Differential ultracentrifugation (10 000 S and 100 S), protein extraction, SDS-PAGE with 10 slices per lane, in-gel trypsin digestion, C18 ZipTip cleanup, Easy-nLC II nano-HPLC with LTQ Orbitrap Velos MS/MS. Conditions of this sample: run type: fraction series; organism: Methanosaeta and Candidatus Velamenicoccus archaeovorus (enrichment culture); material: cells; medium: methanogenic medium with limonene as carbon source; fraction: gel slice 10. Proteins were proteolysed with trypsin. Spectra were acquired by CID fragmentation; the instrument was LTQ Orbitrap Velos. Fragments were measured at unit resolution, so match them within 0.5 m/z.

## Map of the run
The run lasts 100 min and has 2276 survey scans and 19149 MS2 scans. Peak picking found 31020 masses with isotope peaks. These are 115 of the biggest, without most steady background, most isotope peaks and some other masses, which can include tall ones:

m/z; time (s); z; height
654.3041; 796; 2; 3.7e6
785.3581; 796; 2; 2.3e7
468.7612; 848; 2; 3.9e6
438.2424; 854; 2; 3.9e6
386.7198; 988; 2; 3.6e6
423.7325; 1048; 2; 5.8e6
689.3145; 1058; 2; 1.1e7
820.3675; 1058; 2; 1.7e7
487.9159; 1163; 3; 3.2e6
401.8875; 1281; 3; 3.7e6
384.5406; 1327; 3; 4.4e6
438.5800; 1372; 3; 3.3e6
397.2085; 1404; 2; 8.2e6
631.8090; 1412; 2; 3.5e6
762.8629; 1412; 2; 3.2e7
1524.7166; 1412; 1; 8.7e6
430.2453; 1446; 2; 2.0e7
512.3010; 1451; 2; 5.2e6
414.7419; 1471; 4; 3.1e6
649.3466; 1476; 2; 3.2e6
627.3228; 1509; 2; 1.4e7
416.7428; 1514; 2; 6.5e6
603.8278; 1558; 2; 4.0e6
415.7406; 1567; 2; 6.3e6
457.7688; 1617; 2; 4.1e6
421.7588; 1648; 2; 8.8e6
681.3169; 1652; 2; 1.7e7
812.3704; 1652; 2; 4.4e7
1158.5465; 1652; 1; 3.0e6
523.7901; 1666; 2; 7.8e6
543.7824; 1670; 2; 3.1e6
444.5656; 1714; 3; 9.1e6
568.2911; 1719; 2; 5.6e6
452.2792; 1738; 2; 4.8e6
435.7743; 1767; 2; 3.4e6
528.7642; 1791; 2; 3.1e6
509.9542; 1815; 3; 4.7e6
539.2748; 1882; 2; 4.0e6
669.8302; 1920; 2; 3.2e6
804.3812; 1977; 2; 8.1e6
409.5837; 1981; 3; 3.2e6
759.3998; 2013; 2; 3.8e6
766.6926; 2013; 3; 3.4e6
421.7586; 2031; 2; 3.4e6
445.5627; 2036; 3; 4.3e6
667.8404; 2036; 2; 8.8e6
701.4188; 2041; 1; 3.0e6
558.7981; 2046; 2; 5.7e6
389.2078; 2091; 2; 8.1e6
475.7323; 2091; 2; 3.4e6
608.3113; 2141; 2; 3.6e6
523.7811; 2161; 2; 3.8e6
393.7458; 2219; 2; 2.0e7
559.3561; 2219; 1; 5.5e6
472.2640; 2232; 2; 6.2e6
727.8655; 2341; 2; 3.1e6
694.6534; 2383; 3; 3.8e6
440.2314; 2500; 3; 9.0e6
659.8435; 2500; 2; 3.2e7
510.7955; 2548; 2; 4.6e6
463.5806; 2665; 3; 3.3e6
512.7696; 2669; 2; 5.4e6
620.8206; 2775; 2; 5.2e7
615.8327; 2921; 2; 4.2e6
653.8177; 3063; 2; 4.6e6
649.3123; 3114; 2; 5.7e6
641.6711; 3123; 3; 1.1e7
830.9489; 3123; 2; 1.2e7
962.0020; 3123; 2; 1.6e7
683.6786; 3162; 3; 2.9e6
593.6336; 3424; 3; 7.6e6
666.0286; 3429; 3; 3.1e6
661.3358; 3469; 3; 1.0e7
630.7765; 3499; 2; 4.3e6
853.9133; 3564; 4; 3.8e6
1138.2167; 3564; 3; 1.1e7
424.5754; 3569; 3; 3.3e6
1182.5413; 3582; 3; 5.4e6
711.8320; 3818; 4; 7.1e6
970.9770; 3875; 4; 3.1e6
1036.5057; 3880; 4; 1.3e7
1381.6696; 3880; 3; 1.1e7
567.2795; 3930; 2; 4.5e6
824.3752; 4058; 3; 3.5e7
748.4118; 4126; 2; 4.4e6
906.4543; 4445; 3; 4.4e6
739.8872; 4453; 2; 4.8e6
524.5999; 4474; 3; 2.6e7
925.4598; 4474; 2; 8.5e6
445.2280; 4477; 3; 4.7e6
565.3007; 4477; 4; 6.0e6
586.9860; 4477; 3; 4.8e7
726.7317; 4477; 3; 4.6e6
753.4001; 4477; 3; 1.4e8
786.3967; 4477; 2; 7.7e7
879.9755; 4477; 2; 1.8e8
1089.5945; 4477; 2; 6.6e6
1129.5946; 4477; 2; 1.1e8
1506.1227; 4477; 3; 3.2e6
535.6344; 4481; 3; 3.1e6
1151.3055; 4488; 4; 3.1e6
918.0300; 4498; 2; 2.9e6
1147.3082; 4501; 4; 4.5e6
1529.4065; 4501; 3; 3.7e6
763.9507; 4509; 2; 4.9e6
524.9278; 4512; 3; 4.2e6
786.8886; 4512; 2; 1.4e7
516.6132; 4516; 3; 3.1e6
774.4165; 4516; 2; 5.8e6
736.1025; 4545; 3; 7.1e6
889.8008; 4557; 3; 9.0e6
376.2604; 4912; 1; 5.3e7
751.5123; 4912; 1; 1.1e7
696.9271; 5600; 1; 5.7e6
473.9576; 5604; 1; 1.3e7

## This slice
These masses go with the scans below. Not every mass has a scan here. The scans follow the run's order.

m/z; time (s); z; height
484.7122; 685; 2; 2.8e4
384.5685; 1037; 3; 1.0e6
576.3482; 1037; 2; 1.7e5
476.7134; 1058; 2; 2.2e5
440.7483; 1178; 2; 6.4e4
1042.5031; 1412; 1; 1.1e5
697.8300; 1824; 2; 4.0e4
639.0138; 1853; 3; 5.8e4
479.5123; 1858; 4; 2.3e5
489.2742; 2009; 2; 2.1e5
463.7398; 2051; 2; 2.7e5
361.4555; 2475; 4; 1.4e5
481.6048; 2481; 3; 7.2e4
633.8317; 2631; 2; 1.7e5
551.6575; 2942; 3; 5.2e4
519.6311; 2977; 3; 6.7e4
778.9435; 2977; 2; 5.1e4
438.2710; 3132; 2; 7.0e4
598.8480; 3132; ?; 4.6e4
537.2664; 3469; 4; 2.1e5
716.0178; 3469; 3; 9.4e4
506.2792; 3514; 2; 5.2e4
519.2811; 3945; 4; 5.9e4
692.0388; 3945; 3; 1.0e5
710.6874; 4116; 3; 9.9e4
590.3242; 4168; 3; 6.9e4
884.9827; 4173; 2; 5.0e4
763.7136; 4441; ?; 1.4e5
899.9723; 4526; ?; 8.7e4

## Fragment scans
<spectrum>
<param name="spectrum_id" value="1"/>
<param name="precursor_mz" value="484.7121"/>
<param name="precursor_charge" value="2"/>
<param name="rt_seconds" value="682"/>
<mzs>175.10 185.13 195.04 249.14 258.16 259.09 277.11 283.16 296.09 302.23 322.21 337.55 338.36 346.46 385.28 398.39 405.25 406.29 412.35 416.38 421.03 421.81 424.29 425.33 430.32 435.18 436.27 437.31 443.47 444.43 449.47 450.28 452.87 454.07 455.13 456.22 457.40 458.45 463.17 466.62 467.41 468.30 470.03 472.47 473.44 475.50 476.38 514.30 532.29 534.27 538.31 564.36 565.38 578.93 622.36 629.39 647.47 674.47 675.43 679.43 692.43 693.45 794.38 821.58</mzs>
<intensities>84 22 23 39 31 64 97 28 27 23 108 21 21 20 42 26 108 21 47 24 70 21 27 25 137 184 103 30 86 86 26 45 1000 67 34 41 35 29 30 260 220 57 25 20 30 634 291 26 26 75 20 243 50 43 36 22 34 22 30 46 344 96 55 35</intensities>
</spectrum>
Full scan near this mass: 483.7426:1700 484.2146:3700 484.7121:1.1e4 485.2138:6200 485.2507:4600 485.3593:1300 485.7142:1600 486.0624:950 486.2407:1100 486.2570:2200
What each peak is: 475.50 [prec-H2O++], 692.43 [y(5)], 564.36 [y(4)], 435.18 [y(3)], 405.25 [b(3)], 322.21 [y(2)], 277.11 [b(2)], 693.45 [y(5) 13C], 175.10 [y(1)], 534.27 [b(4)], 259.09 [b(2)-H2O], 794.38 [b(6)], 565.38 [y(4) 13C], 249.14 [a(2)], 647.47 [b(5)], 674.47 [y(5)-H2O], 629.39 [b(5)-H2O], 406.29 [b(3) 13C]
Assignment: M(ox)EQELM(ox)R
Probability correct: 99%
Runners-up: none close

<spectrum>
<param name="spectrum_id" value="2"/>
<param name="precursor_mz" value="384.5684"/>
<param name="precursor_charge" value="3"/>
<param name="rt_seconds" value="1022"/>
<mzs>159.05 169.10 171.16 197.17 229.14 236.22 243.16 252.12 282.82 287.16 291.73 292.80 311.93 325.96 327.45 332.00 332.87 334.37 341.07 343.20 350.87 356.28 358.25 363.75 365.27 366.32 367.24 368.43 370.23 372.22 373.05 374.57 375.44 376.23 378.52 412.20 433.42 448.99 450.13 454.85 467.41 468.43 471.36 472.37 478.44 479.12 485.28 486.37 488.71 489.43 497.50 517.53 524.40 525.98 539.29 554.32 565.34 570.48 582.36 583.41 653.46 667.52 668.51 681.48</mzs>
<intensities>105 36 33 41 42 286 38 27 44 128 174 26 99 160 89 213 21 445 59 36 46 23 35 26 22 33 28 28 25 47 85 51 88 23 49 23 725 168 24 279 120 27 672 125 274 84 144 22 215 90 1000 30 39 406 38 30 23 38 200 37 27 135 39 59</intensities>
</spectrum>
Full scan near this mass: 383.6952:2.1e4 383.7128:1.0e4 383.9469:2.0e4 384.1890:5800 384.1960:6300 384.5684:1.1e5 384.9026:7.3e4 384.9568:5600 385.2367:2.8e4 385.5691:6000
What each peak is: 497.50 [y(9)++], 433.42 [y(8)++], 471.36 [y(4)], 334.37 [y(6)++], 525.98 [y(10)++], 236.22 [y(4)++], 582.36 [b(6)], 291.73 [b(6)++], 485.28 [b(5)], 667.52 [y(6)], 287.16 [b(3)], 472.37 [y(4) 13C], 159.05 [b(2)], 681.48 [b(7)], 668.51 [y(6) 13C], 570.48 [y(5)], 583.41 [b(6) 13C], 356.28 [y(3)-H2O], 486.37 [b(5) 13C]
Assignment: TGQVVPVPARK
Probability correct: 99%
Runners-up: none close

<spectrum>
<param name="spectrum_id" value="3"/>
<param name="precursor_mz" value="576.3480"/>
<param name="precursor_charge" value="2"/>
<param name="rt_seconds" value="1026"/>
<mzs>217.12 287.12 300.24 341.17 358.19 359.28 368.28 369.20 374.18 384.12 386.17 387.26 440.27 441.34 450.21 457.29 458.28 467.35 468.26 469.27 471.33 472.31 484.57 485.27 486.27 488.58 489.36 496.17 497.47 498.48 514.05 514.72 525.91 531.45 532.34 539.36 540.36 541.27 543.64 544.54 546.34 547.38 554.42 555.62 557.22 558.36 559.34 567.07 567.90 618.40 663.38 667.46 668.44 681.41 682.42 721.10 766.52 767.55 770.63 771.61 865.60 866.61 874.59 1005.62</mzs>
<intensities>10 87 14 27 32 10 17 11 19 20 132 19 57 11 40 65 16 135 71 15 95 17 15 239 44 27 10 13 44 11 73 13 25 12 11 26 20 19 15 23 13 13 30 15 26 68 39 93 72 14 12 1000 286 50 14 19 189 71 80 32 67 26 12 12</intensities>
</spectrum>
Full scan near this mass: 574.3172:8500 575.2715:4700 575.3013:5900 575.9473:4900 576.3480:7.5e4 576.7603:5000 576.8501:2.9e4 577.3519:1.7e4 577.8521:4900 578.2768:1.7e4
Same neutral mass as scan 2, in a different charge state and at about the same time. The peaks in common include that scan's b(3), b(5), b(7), y(4), y(6), y(9)++ and y(10)++.
What each peak is: 667.46 [y(6)], 668.44 [y(6) 13C], 485.27 [b(5)], 766.52 [y(7)], 467.35 [b(5)-H2O], 386.17 [b(4)], 471.33 [y(4)], 567.07 [prec-H2O++], 287.12 [b(3)], 767.55 [y(7) 13C], 865.60 [y(8)], 457.29 [a(5)], 681.41 [b(7)], 486.27 [b(5) 13C], 497.47 [y(9)++], 358.19 [a(4)], 554.42 [a(6)], 866.61 [y(8) 13C], 525.91 [y(10)++], 387.26 [b(4) 13C], 472.31 [y(4) 13C], 682.42 [b(7) 13C]
Assignment: TGQVVPVPARK
Probability correct: 99%
Runners-up: none close

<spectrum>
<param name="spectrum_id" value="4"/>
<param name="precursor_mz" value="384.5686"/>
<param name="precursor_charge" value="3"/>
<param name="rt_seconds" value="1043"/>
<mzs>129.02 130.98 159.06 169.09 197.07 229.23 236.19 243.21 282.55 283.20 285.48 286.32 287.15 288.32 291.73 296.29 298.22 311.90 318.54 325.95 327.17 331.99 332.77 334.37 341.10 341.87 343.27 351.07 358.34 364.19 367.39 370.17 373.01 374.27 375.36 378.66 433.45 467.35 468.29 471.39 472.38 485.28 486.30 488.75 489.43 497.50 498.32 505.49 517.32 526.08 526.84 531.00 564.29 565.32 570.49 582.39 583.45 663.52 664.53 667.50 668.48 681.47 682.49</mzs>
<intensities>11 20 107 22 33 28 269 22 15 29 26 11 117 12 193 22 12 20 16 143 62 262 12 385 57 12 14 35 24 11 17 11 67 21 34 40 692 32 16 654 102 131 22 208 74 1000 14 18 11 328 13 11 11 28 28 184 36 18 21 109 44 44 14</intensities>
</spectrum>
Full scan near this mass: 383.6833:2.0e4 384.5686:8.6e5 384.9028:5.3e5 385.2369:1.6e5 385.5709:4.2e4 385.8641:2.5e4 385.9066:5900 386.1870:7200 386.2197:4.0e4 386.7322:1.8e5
Same precursor as scan 2 and at about the same time. The peaks in common include scan 2's y(4), y(4)++, y(5), y(6), y(6)++, y(8)++, y(9)++ and y(10)++.
What each peak is: 497.50 [y(9)++], 433.45 [y(8)++], 471.39 [y(4)], 334.37 [y(6)++], 526.08 [y(10)++], 236.19 [y(4)++], 331.99 [y(9)+++], 291.73 [b(6)++], 582.39 [b(6)], 485.28 [b(5)], 287.15 [b(3)], 667.50 [y(6)], 159.06 [b(2)], 472.38 [y(4) 13C], 681.47 [b(7)], 668.48 [y(6) 13C], 583.45 [b(6) 13C], 467.35 [b(5)-H2O], 570.49 [y(5)], 565.32 [b(6)-NH3], 486.30 [b(5) 13C], 243.21 [b(5)++], 374.27 [y(3)], 682.49 [b(7) 13C]
Assignment: TGQVVPVPARK
Probability correct: 99%
Runners-up: none close

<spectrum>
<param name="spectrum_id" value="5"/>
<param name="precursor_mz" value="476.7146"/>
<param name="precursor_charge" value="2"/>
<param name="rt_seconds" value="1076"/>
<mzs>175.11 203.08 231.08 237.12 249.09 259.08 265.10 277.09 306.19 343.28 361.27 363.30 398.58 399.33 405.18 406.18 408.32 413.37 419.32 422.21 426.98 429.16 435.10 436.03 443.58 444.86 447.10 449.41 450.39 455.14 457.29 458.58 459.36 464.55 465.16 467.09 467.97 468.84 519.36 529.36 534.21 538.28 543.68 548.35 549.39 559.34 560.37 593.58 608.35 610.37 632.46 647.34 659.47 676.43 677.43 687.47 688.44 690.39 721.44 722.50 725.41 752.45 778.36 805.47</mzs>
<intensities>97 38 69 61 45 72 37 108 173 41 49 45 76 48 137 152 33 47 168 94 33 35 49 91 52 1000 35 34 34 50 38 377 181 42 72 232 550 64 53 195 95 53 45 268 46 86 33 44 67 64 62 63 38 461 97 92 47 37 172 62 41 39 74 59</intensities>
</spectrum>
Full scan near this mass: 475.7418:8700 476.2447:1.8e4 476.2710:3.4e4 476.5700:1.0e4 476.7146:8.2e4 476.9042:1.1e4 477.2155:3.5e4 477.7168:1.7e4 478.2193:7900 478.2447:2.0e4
Relative to scan 1, the neutral mass is about 16.00 Da lighter. Shared peaks include that scan's b(2), b(3), b(4), b(5) and y(1). Moved by the same mass: that scan's b(6) to 778.36, y(2) to 306.19, y(3) to 419.32, y(4) to 548.35, y(5) to 676.43.
What each peak is: 467.97 [prec-H2O++], 676.43 [y(5)], 548.35 [y(4)], 306.19 [y(2)], 419.32 [y(3)], 405.18 [b(3)], 277.09 [b(2)], 677.43 [y(5) 13C], 175.11 [y(1)], 534.21 [b(4)], 778.36 [b(6)], 259.08 [b(2)-H2O], 647.34 [b(5)], 805.47 [y(6)], 549.39 [y(4) 13C], 249.09 [a(2)]
Assignment: M(ox)EQELMR
Probability correct: 99%
Runners-up: none close

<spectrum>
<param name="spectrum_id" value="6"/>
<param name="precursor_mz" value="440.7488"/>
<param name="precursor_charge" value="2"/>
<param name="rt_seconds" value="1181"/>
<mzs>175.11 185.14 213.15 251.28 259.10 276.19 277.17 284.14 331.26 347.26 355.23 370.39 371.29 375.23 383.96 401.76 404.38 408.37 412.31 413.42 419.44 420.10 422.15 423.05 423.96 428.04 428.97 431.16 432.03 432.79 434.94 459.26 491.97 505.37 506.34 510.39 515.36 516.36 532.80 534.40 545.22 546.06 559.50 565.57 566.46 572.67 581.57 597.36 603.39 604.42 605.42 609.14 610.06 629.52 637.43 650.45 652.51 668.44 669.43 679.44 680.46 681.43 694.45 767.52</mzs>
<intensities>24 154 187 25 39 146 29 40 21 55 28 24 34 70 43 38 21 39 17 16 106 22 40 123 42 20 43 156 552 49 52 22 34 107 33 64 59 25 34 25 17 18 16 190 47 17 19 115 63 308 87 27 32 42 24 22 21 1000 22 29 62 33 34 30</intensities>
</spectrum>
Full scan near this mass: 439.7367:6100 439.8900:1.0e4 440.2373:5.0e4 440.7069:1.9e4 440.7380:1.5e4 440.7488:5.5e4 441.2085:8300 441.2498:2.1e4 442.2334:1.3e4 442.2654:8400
What each peak is: 668.44 [y(6)], 432.03 [prec-H2O++], 213.15 [b(2)], 185.14 [a(2)], 276.19 [y(2)], 597.36 [y(5)], 605.42 [b(6)], 510.39 [y(4)], 347.26 [y(3)], 371.29 [b(4)], 767.52 [y(7)], 534.40 [b(5)], 175.11 [y(1)], 669.43 [y(6) 13C], 650.45 [y(6)-H2O]
Assignment: LVASYATR
Probability correct: 99%
Runners-up: none close

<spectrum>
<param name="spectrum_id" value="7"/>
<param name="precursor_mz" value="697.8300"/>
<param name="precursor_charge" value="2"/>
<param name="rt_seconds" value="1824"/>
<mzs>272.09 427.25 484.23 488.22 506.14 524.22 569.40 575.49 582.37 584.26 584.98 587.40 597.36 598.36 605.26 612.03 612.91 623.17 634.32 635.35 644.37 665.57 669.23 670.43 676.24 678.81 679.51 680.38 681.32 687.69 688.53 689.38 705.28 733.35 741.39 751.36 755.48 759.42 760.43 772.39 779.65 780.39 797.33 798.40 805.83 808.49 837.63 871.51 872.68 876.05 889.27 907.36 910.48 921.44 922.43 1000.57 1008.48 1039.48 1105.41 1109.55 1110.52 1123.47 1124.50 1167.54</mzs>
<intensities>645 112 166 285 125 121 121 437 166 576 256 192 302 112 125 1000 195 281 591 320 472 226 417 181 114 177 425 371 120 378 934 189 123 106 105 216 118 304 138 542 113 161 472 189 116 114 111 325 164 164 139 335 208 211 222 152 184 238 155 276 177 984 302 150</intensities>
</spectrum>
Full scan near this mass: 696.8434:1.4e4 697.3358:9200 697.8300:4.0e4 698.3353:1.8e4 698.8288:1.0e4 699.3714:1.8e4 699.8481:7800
What each peak is: 1123.47 [b(11)], 688.53 [prec-H2O++], 272.09 [y(2)], 772.39 [y(7)], 644.37 [y(6)], 907.36 [b(9)], 871.51 [y(8)], 1124.50 [b(11) 13C], 488.22 [y(4)], 623.17 [b(6)], 751.36 [b(7)], 587.40 [y(5)], 1008.48 [b(10)], 582.37 [y(10)++], 872.68 [y(8) 13C], 1105.41 [b(11)-H2O], 1000.57 [y(9)], 605.26 [b(6)-H2O], 506.14 [b(5)-H2O], 524.22 [b(5)], 733.35 [b(7)-H2O]
Assignment: SGSYEVQGVTDPR
Probability correct: 99%
Runners-up: none close

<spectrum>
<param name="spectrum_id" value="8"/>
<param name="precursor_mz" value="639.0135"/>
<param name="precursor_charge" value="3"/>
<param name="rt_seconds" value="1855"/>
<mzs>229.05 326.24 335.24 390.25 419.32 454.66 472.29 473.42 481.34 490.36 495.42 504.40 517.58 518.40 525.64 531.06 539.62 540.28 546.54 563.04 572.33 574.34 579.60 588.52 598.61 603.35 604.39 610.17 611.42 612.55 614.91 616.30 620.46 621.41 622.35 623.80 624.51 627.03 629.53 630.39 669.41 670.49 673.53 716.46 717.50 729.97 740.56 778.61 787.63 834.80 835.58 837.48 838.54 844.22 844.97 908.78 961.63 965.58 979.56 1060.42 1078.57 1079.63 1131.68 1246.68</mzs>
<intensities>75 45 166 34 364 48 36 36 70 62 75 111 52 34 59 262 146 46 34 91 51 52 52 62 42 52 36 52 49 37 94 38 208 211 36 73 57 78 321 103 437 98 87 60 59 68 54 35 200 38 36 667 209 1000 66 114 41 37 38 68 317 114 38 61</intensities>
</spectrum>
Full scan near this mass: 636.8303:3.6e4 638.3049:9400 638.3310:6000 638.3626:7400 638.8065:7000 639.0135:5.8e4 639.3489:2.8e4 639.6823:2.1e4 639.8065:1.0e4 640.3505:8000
What each peak is: 844.22 [y(16)++], 837.48 [y(8)], 669.41 [y(6)], 419.32 [y(8)++], 1078.57 [b(10)], 531.06 [b(10)-H2O++], 838.54 [y(8) 13C], 787.63 [y(15)++], 335.24 [y(6)++], 539.62 [b(10)++], 908.78 [y(17)++], 1079.63 [b(10) 13C], 504.40 [b(9)++], 670.49 [y(6) 13C], 614.91 [b(12)-H2O++], 563.04 [y(16)+++], 673.53 [y(13)++], 229.05 [b(2)], 623.80 [b(12)++], 729.97 [y(14)++], 588.52 [b(11)++], 1246.68 [b(12)], 740.56 [y(7)], 572.33 [y(5)]
Assignment: VELDLAHQTAPAPAEKPK
Probability correct: 99%
Runners-up: none close

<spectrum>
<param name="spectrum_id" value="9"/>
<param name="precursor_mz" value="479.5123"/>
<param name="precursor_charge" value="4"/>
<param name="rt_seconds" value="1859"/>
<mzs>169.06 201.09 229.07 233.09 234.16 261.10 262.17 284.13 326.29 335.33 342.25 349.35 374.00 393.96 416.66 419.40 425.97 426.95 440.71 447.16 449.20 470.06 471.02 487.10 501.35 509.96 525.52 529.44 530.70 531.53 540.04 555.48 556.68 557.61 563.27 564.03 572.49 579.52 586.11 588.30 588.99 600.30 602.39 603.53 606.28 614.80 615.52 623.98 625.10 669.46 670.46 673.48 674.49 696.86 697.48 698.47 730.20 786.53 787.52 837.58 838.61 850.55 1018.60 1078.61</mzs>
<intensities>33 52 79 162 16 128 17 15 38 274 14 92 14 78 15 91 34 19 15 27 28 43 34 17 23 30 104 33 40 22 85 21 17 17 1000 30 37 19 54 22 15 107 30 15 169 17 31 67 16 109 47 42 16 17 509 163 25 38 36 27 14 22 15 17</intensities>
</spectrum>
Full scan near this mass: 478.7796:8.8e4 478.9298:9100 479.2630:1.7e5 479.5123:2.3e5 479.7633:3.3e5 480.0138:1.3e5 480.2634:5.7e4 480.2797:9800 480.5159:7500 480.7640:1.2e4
Same neutral mass as scan 8, at another charge and at about the same time. Recurring here: scan 8's y(5), y(6), y(6)++, y(8), y(8)++, y(13)++, y(14)++ and y(16)+++.
What each peak is: 563.27 [y(16)+++], 335.33 [y(6)++], 606.28 [y(17)+++], 669.46 [y(6)], 600.30 [y(17)-H2O+++], 525.52 [y(15)+++], 419.40 [y(8)++], 540.04 [b(10)++], 229.07 [b(2)], 623.98 [b(12)++], 201.09 [a(2)], 670.46 [y(6) 13C], 673.48 [y(13)++], 572.49 [y(5)], 837.58 [y(8)], 730.20 [y(14)++], 501.35 [y(4)], 588.30 [b(11)++], 1078.61 [b(10)], 838.61 [y(8) 13C]
Assignment: VELDLAHQTAPAPAEKPK
Probability correct: 99%
Runners-up: none close

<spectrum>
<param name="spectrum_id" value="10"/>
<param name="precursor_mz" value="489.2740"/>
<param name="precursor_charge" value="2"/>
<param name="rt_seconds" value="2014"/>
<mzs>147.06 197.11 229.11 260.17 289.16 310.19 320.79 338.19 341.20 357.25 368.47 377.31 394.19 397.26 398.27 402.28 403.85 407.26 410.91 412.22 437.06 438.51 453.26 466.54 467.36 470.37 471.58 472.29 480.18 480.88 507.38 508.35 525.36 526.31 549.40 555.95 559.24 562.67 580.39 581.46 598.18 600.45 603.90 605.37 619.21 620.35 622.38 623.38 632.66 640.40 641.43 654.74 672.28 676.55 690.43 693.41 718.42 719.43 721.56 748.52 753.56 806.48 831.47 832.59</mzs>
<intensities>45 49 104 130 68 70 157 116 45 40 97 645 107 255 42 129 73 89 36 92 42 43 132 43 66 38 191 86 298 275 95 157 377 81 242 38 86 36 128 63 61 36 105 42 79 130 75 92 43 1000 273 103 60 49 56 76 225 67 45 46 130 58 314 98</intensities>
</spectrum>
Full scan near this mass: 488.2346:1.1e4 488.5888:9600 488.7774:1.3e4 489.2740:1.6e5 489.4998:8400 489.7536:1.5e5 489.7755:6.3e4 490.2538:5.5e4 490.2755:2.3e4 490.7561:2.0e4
What each peak is: 640.40 [y(5)], 377.31 [y(6)++], 525.36 [y(4)], 831.47 [b(7)], 480.18 [prec-H2O++], 641.43 [y(5) 13C], 397.26 [y(3)], 718.42 [b(6)], 320.79 [y(5)++], 508.35 [y(4)-NH3], 453.26 [b(4)], 753.56 [y(6)], 260.17 [y(2)], 338.19 [b(3)], 832.59 [b(7) 13C], 507.38 [y(4)-H2O], 623.38 [y(5)-NH3], 526.31 [y(4) 13C], 622.38 [y(5)-H2O], 310.19 [a(3)], 719.43 [b(6) 13C], 690.43 [a(6)], 197.11 [a(2)], 147.06 [y(1)], 398.27 [y(3) 13C]
Assignment: (pyro)-QIIDQHLK
Probability correct: 99%
Runners-up: none close

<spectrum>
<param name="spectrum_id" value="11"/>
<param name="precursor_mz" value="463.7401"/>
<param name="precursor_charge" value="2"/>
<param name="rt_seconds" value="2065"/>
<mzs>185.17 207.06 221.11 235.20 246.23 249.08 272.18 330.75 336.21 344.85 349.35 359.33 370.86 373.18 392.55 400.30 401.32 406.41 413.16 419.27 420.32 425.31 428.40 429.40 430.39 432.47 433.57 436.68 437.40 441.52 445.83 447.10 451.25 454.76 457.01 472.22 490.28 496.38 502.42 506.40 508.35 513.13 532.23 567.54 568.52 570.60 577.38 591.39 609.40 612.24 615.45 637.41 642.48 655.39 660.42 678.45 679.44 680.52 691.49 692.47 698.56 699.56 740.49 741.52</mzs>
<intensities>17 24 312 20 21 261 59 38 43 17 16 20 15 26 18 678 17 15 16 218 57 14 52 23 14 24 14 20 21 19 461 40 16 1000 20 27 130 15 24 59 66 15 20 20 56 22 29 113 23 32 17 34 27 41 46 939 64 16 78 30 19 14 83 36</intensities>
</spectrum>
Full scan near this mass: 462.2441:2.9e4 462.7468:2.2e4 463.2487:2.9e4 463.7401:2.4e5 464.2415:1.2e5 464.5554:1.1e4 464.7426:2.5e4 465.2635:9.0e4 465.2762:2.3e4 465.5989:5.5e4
What each peak is: 454.76 [prec-H2O++], 678.45 [y(6)], 221.11 [a(2)], 249.08 [b(2)], 419.27 [y(3)], 490.28 [y(4)], 591.39 [y(5)], 508.35 [b(5)], 679.44 [y(6) 13C], 272.18 [y(2)], 420.32 [y(3) 13C], 660.42 [y(6)-H2O], 336.21 [b(3)], 655.39 [b(6)], 637.41 [b(6)-H2O], 437.40 [b(4)]
Assignment: TFSTAFPR
Probability correct: 99%
Runners-up: none close

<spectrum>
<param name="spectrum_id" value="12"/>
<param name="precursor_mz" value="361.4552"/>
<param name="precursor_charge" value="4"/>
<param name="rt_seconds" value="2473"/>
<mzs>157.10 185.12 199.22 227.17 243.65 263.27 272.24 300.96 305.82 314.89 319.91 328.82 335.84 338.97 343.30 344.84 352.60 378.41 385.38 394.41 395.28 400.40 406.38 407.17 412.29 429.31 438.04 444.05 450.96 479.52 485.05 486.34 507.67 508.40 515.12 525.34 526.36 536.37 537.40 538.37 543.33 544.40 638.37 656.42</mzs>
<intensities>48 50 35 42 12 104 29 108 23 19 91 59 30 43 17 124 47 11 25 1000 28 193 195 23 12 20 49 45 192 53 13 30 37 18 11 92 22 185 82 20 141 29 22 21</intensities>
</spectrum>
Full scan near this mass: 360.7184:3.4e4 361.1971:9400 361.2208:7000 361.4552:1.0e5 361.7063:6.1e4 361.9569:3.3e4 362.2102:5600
What each peak is: 394.41 [y(6)++], 406.38 [y(11)+++], 450.96 [y(7)++], 543.33 [b(6)], 344.84 [y(5)++], 300.96 [y(7)+++], 263.27 [b(6)-H2O++ or y(6)+++], 525.34 [b(6)-H2O], 319.91 [b(7)-H2O++ or y(8)+++], 328.82 [b(7)++], 479.52 [y(8)++], 227.17 [b(2)], 199.22 [a(2)], 486.34 [b(5)], 544.40 [b(6) 13C], 272.24 [b(6)++], 638.37 [b(7)-H2O], 526.36 [b(6)-H2O 13C], 656.42 [b(7)]
Assignment: LLSDGGLVEHFKK
Probability correct: 99%
Runners-up: none close

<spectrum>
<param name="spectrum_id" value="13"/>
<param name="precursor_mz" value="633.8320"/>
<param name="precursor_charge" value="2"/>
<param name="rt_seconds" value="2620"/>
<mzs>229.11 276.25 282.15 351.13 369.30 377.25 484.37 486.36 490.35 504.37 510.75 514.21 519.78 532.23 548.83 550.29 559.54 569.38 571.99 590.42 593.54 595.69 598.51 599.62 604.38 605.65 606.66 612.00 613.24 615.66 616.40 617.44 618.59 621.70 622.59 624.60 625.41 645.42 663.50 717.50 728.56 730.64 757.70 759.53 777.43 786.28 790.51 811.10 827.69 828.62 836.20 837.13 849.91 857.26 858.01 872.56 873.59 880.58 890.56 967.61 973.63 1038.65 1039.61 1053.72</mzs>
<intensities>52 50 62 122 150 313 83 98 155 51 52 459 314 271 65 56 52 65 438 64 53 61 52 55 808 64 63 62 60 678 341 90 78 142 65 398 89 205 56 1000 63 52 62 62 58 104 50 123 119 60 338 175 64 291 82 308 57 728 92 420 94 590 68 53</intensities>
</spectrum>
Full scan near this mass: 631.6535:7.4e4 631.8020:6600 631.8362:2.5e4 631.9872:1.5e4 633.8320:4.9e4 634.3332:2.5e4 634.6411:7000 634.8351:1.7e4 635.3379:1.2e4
What each peak is: 717.50 [y(6)], 604.38 [y(5)], 880.58 [y(7)], 1038.65 [y(9)], 967.61 [y(8)], 624.60 [prec-H2O++], 519.78 [y(9)++], 377.25 [y(3)], 872.56 [b(8)-H2O], 532.23 [b(5)-H2O], 645.42 [b(6)-H2O], 490.35 [y(4)], 369.30 [b(4)-H2O], 973.63 [b(9)-H2O], 890.56 [b(8)], 484.37 [y(8)++], 1039.61 [y(9) 13C], 569.38 [y(10)++], 759.53 [b(7)-H2O], 282.15 [b(3)-H2O], 777.43 [b(7)], 550.29 [b(5)], 663.50 [b(6)], 229.11 [b(2)], 276.25 [y(2)]
Assignment: EVASYLNITEK
Probability correct: 99%
Runners-up: none close

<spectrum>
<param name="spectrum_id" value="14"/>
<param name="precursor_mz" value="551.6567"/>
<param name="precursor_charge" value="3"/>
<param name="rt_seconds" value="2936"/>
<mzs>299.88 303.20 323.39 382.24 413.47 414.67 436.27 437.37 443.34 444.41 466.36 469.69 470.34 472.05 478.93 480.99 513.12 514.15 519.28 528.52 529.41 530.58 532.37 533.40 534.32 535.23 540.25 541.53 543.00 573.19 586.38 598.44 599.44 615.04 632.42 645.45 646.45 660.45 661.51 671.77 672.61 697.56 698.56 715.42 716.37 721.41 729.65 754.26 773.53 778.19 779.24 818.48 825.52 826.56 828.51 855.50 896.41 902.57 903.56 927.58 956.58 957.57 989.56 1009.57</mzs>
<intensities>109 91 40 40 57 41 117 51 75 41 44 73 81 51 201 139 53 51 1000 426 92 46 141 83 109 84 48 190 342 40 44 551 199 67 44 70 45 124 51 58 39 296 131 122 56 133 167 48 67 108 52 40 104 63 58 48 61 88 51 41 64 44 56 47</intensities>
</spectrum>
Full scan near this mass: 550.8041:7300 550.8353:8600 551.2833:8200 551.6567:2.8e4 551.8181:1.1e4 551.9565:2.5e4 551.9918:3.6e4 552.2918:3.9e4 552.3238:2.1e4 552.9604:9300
What each peak is: 519.28 [b(10)-H2O++], 598.44 [y(6)], 528.52 [b(10)++], 697.56 [y(7) or b(14)++], 478.93 [b(9)++], 599.44 [y(6) 13C], 715.42 [b(7)], 299.88 [y(6)++], 534.32 [y(10)++], 825.52 [y(8)], 956.58 [b(9)], 826.56 [y(8) 13C], 828.51 [b(8)], 716.37 [b(7) 13C], 957.57 [b(9) 13C], 586.38 [b(6)]
Assignment: KAGETVEIQVPAGILK
Probability correct: 90%
Runners-up: none close

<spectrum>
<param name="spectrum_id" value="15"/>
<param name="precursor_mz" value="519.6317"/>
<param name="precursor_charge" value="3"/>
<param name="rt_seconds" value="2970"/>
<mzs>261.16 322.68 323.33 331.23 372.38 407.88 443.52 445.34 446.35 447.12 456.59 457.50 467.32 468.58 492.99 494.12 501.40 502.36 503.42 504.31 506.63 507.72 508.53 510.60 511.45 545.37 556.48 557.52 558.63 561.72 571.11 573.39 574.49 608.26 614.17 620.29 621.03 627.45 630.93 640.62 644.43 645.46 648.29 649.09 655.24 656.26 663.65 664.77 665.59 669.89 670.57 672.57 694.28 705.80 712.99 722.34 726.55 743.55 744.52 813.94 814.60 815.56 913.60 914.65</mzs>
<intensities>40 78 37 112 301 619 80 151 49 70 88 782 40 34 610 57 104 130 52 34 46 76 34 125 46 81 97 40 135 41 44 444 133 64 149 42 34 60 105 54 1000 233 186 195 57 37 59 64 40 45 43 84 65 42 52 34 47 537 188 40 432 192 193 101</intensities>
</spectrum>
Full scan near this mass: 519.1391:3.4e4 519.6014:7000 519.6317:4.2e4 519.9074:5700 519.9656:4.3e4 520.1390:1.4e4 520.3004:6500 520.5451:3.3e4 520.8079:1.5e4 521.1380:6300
What each peak is: 644.43 [y(6) or b(6)], 457.50 [y(9)++ or b(9)++], 407.88 [y(8)++ or b(8)++], 492.99 [b(10)++], 743.55 [b(7) or y(7)], 573.39 [y(5)], 814.60 [b(8) or y(8)], 372.38 [y(7)++ or b(7)++], 649.09 [y(13)++], 913.60 [y(9) or b(9)], 445.34 [y(4)], 614.17 [b(12)++], 574.49 [y(5) 13C], 331.23 [y(3)], 556.48 [y(11)++], 545.37 [b(5)], 261.16 [b(2)]
Assignment: LFGQVVVAVAQNPSK
Probability correct: 99%
Runners-up: none close

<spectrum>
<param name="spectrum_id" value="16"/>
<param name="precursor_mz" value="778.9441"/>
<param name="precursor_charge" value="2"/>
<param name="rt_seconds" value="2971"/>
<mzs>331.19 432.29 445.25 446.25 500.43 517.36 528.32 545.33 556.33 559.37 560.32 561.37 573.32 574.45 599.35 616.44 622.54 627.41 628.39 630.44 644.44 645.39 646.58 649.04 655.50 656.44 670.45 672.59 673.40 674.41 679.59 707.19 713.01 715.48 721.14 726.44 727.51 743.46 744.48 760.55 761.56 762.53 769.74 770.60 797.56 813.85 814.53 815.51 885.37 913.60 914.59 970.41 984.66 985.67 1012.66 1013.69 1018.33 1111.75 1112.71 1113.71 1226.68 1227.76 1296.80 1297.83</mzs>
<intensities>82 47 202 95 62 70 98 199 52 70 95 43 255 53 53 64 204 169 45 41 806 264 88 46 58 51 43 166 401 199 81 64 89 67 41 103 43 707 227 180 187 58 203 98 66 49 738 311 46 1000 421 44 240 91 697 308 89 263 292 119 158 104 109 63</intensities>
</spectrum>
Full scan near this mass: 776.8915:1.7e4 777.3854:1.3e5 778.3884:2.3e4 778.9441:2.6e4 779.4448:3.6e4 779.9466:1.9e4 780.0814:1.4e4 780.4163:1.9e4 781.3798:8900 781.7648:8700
The same neutral mass as scan 15, at another charge and at about the same time. Recurring here: that scan's b(5), y(3), y(4), y(5) and y(13)++.
What each peak is: 913.60 [y(9)], 644.44 [b(6) or y(6)], 814.53 [y(8)], 743.46 [y(7)], 1012.66 [y(10)], 914.59 [y(9) 13C], 815.51 [y(8) 13C], 1013.69 [y(10) 13C], 1112.71 [b(11)], 1111.75 [y(11)], 573.32 [y(5)], 984.66 [b(10)], 744.48 [y(7) 13C], 445.25 [y(4)], 545.33 [b(5)], 627.41 [b(6)-NH3 or y(6)-NH3], 1226.68 [b(12)], 1113.71 [b(11) 13C], 1296.80 [y(13)], 1227.76 [b(12) 13C], 726.44 [b(7)-NH3 or y(7)-NH3], 528.32 [b(5)-NH3], 446.25 [b(4)], 985.67 [b(10) 13C], 331.19 [y(3)], 517.36 [a(5)], 715.48 [a(7)], 616.44 [a(6)], 1297.83 [y(13) 13C], 574.45 [y(5) 13C], 649.04 [y(13)++]
Assignment: LFGQVVVAVAQNPSK
Probability correct: 99%
Runners-up: none close

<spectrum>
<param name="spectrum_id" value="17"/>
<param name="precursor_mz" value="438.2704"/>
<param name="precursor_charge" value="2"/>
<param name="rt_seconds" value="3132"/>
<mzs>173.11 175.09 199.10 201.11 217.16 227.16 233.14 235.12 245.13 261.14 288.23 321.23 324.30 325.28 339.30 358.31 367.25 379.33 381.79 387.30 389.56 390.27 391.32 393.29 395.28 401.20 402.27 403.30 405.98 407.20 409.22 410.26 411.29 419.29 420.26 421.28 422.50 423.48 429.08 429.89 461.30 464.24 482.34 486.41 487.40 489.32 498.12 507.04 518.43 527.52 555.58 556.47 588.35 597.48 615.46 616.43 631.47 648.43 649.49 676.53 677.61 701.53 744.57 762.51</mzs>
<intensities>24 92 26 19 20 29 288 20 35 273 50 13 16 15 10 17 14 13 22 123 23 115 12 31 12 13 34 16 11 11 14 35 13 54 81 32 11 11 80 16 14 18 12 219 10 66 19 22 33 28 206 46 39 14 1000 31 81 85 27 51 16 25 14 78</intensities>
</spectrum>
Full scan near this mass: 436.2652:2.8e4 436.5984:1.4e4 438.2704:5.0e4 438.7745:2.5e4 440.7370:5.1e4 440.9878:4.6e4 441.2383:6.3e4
What each peak is: 615.46 [y(5)], 233.14 [a(2)], 261.14 [b(2)], 486.41 [y(4)], 387.30 [y(3)], 390.27 [b(3)], 175.09 [y(1)], 429.08 [prec-H2O++], 762.51 [y(6)], 489.32 [b(4)], 288.23 [y(2)], 588.35 [b(5)], 616.43 [y(5) 13C], 701.53 [b(6)], 381.79 [y(6)++], 391.32 [b(3) 13C], 487.40 [y(4) 13C]
Assignment: LFEVVLR
Probability correct: 99%
Runners-up: none close

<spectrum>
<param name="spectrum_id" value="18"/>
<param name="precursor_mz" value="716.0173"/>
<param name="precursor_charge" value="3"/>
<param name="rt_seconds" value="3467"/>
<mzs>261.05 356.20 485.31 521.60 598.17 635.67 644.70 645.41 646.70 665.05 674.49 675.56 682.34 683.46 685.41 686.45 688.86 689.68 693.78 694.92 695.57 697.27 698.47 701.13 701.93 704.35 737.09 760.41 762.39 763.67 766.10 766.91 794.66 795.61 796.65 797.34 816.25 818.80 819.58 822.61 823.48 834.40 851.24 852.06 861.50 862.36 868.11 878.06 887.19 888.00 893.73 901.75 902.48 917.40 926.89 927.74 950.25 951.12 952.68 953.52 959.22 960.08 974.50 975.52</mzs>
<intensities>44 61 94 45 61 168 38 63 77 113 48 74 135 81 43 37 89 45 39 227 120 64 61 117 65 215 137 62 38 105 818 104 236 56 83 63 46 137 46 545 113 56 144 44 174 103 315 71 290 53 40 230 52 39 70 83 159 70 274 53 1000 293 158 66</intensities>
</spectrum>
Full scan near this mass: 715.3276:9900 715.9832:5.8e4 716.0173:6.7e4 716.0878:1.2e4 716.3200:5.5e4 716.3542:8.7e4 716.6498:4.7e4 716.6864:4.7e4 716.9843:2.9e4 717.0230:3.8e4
What each peak is: 959.22 [y(17)++], 794.66 [y(14)++], 901.75 [y(16)++], 861.50 [y(7)], 974.50 [y(8)], 851.24 [y(15)++], 737.09 [y(13)++], 862.36 [y(7) 13C], 975.52 [y(8) 13C], 760.41 [y(6)], 674.49 [b(6)]
Assignment: TKDTLDALNSILTDM(ox)HEGR
Probability correct: 99%
Runners-up: none close

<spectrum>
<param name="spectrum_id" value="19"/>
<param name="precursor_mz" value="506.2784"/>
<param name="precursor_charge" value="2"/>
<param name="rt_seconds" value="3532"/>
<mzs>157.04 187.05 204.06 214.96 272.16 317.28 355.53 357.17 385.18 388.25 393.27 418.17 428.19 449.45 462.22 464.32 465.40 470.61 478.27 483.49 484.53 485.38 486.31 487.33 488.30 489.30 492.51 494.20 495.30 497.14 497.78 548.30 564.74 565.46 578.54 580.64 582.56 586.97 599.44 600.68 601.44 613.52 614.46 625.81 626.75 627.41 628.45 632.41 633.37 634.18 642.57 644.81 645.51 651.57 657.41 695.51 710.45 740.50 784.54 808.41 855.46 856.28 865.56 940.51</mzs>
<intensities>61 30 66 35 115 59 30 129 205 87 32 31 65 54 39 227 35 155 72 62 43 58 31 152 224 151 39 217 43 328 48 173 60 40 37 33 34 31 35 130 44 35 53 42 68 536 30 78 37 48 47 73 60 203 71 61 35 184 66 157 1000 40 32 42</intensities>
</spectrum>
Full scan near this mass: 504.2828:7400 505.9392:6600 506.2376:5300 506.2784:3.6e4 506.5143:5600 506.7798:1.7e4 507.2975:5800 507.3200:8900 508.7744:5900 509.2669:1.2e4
What each peak is: 855.46 [y(7)], 627.41 [y(5)], 497.14 [prec-H2O++], 464.32 [y(4)], 385.18 [b(4)], 740.50 [y(6)], 548.30 [b(5)], 808.41 [b(7)], 272.16 [b(3)], 204.06 [y(2)], 695.51 [b(6)], 157.04 [b(2)], 317.28 [y(3)], 856.28 [y(7) 13C], 465.40 [y(4) 13C], 865.56 [b(8)], 628.45 [y(5) 13C]
Assignment: GVDLYFLGK
Probability correct: 99%
Runners-up: none close

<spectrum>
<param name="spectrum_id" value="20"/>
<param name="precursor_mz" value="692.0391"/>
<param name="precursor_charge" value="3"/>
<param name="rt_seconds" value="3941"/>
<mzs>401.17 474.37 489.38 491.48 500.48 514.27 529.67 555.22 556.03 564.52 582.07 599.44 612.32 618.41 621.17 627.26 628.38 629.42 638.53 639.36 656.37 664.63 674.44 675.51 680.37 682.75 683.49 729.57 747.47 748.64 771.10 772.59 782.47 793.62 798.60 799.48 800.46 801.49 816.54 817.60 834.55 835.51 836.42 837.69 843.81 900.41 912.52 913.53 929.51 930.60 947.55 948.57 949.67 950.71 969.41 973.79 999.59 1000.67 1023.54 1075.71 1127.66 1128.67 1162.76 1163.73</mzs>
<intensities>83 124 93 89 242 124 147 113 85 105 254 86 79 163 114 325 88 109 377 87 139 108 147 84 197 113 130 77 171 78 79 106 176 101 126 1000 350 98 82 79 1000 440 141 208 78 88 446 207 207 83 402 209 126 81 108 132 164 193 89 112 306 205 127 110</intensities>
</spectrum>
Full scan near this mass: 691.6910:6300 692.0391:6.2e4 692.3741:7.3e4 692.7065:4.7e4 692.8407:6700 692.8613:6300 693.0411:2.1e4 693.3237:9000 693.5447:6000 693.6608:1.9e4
What each peak is: 834.55 [y(7)], 799.48 [b(7)], 912.52 [b(8)], 835.51 [y(7) 13C], 947.55 [y(8)], 638.53 [y(11)++], 800.46 [b(7) 13C], 627.26 [b(5)], 1127.66 [b(10)], 582.07 [y(10)++], 500.48 [b(9)++], 948.57 [y(8) 13C], 837.69 [y(15)++], 913.53 [b(8) 13C], 1128.67 [b(10) 13C], 747.47 [y(6)], 999.59 [b(9)], 618.41 [y(5)], 1162.76 [y(10)], 474.37 [y(8)++], 514.27 [b(4)], 621.17 [b(11)++], 1075.71 [y(9)], 1163.73 [y(10) 13C], 664.63 [b(12)++], 564.52 [b(10)++], 793.62 [b(14)++], 489.38 [y(4)], 491.48 [b(9)-H2O++], 628.38 [b(5) 13C], 900.41 [b(16)++], 599.44 [a(5)], 401.17 [b(3)], 748.64 [y(6) 13C], 843.81 [b(15)++]
Assignment: REDILGDISQISEETLKK
Probability correct: 99%
Runners-up: none close

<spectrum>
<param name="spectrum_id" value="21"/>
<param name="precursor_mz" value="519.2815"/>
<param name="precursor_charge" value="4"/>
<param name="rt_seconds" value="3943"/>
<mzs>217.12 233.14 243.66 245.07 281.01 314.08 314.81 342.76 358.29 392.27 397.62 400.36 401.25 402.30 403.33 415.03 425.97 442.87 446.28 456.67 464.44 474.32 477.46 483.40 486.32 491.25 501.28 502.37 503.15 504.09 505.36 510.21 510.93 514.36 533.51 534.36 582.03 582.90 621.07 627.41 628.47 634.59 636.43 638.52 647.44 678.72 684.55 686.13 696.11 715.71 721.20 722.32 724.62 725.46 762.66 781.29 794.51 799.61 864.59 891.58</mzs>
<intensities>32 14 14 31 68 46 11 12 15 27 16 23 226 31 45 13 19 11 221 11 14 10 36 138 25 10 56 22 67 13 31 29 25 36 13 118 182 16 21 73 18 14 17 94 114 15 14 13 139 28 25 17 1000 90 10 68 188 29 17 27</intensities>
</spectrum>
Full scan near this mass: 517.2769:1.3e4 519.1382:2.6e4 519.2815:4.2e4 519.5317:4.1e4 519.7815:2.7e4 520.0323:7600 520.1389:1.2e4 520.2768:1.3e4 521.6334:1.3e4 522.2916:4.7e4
Same neutral mass as scan 20, in a different charge state and at about the same time. The peaks in common include scan 20's b(3), b(4), b(5), b(7), b(11)++, y(10)++ and y(11)++.
What each peak is: 724.62 [y(13)++], 401.25 [b(3)], 582.03 [y(10)++], 696.11 [y(12)++], 483.40 [y(13)+++], 638.52 [y(11)++], 627.41 [b(5)], 514.36 [b(4)], 402.30 [b(3) 13C], 799.61 [b(7)], 400.36 [b(7)++], 621.07 [b(11)++], 628.47 [b(5) 13C]
Assignment: REDILGDISQISEETLKK
Probability correct: 99%
Runners-up: none close

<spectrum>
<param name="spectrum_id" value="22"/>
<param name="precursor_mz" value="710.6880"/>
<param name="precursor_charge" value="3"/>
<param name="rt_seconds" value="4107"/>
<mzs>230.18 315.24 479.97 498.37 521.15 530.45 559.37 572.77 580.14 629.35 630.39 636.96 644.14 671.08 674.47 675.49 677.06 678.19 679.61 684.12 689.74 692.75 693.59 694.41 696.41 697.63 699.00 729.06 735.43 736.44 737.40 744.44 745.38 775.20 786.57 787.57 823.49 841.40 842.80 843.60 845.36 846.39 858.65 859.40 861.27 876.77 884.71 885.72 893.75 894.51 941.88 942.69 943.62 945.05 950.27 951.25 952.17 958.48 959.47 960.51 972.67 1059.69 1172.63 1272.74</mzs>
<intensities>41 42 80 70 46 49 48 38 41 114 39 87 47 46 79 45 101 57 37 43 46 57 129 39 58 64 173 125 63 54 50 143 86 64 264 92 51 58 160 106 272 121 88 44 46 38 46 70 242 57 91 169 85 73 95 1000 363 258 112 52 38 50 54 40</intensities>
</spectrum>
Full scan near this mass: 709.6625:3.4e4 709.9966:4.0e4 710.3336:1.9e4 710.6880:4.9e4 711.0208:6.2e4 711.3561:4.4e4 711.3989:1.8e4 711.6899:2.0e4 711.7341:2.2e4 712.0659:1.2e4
Relative to scan 18, this peptide measures about 15.99 Da lighter. The peaks in common include that scan's b(6). Moved by the same mass, divided by the ion's charge: that scan's y(6) to 744.44, y(7) to 845.36, y(8) to 958.48, y(13)++ to 729.06, y(14)++ to 786.57.
What each peak is: 951.25 [y(17)++], 845.36 [y(7)], 786.57 [y(14)++], 958.48 [y(8)], 893.75 [y(16)++], 842.80 [y(15)++], 744.44 [y(6)], 693.59 [y(12)++], 729.06 [y(13)++], 846.39 [y(7) 13C], 629.35 [y(5)], 959.47 [y(8) 13C], 677.06 [y(18)+++], 950.27 [b(17)++], 636.96 [y(11)++], 479.97 [y(8)++], 674.47 [b(6)], 885.72 [b(16)++], 498.37 [y(4)], 841.40 [b(8)-NH3], 1172.63 [b(11)], 1059.69 [b(10)], 530.45 [b(10)++], 559.37 [b(5)], 675.49 [b(6) 13C], 315.24 [y(5)++], 230.18 [b(2)], 1272.74 [y(11)], 630.39 [y(5) 13C], 972.67 [b(9)]
Assignment: TKDTLDALNSILTDMHEGR
Probability correct: 99%
Runners-up: none close

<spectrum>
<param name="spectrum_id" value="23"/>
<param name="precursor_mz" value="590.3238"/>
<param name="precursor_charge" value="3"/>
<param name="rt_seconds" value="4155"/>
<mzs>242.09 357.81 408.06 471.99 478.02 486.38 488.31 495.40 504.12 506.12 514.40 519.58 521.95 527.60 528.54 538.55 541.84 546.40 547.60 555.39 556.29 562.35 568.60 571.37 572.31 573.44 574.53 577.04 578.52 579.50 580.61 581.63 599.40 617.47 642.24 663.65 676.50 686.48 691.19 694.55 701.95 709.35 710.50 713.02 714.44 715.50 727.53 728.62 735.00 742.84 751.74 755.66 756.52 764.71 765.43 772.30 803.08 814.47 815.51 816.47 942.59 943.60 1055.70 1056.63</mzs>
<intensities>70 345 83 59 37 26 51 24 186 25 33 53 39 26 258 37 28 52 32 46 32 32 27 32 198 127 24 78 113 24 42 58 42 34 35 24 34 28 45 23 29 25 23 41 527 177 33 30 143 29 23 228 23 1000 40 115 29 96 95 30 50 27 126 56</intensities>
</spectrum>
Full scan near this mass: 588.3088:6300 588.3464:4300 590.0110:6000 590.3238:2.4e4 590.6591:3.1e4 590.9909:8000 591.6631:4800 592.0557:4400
What each peak is: 764.71 [y(13)++], 714.44 [y(6)], 357.81 [y(6)++], 528.54 [b(10)++], 755.66 [y(13)-H2O++], 715.50 [y(6) 13C], 1055.70 [b(10)], 815.51 [y(7)], 1056.63 [b(10) 13C], 488.31 [y(4)], 521.95 [y(9)++], 617.47 [y(5)], 727.53 [b(7)], 816.47 [y(7) 13C], 486.38 [b(5)]
Assignment: GAIPFIQNLTPEAIER
Probability correct: 99%
Runners-up: none close

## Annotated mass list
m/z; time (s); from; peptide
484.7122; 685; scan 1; M(ox)EQELM(ox)R
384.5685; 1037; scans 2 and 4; TGQVVPVPARK
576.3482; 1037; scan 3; TGQVVPVPARK
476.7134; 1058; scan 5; M(ox)EQELMR
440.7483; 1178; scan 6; LVASYATR
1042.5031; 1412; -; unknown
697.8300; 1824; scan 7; SGSYEVQGVTDPR
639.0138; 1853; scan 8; VELDLAHQTAPAPAEKPK
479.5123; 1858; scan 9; VELDLAHQTAPAPAEKPK
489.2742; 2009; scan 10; (pyro)-QIIDQHLK
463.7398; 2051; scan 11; TFSTAFPR
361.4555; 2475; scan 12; LLSDGGLVEHFKK
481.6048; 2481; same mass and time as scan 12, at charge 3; LLSDGGLVEHFKK
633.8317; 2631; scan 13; EVASYLNITEK
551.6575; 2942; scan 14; KAGETVEIQVPAGILK
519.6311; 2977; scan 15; LFGQVVVAVAQNPSK
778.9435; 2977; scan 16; LFGQVVVAVAQNPSK
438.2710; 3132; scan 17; LFEVVLR
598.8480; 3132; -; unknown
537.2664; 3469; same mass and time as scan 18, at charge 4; TKDTLDALNSILTDM(ox)HEGR
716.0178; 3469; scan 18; TKDTLDALNSILTDM(ox)HEGR
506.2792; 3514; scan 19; GVDLYFLGK
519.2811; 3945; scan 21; REDILGDISQISEETLKK
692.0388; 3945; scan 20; REDILGDISQISEETLKK
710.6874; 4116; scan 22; TKDTLDALNSILTDMHEGR
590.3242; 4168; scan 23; GAIPFIQNLTPEAIER
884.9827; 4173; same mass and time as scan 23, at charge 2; GAIPFIQNLTPEAIER
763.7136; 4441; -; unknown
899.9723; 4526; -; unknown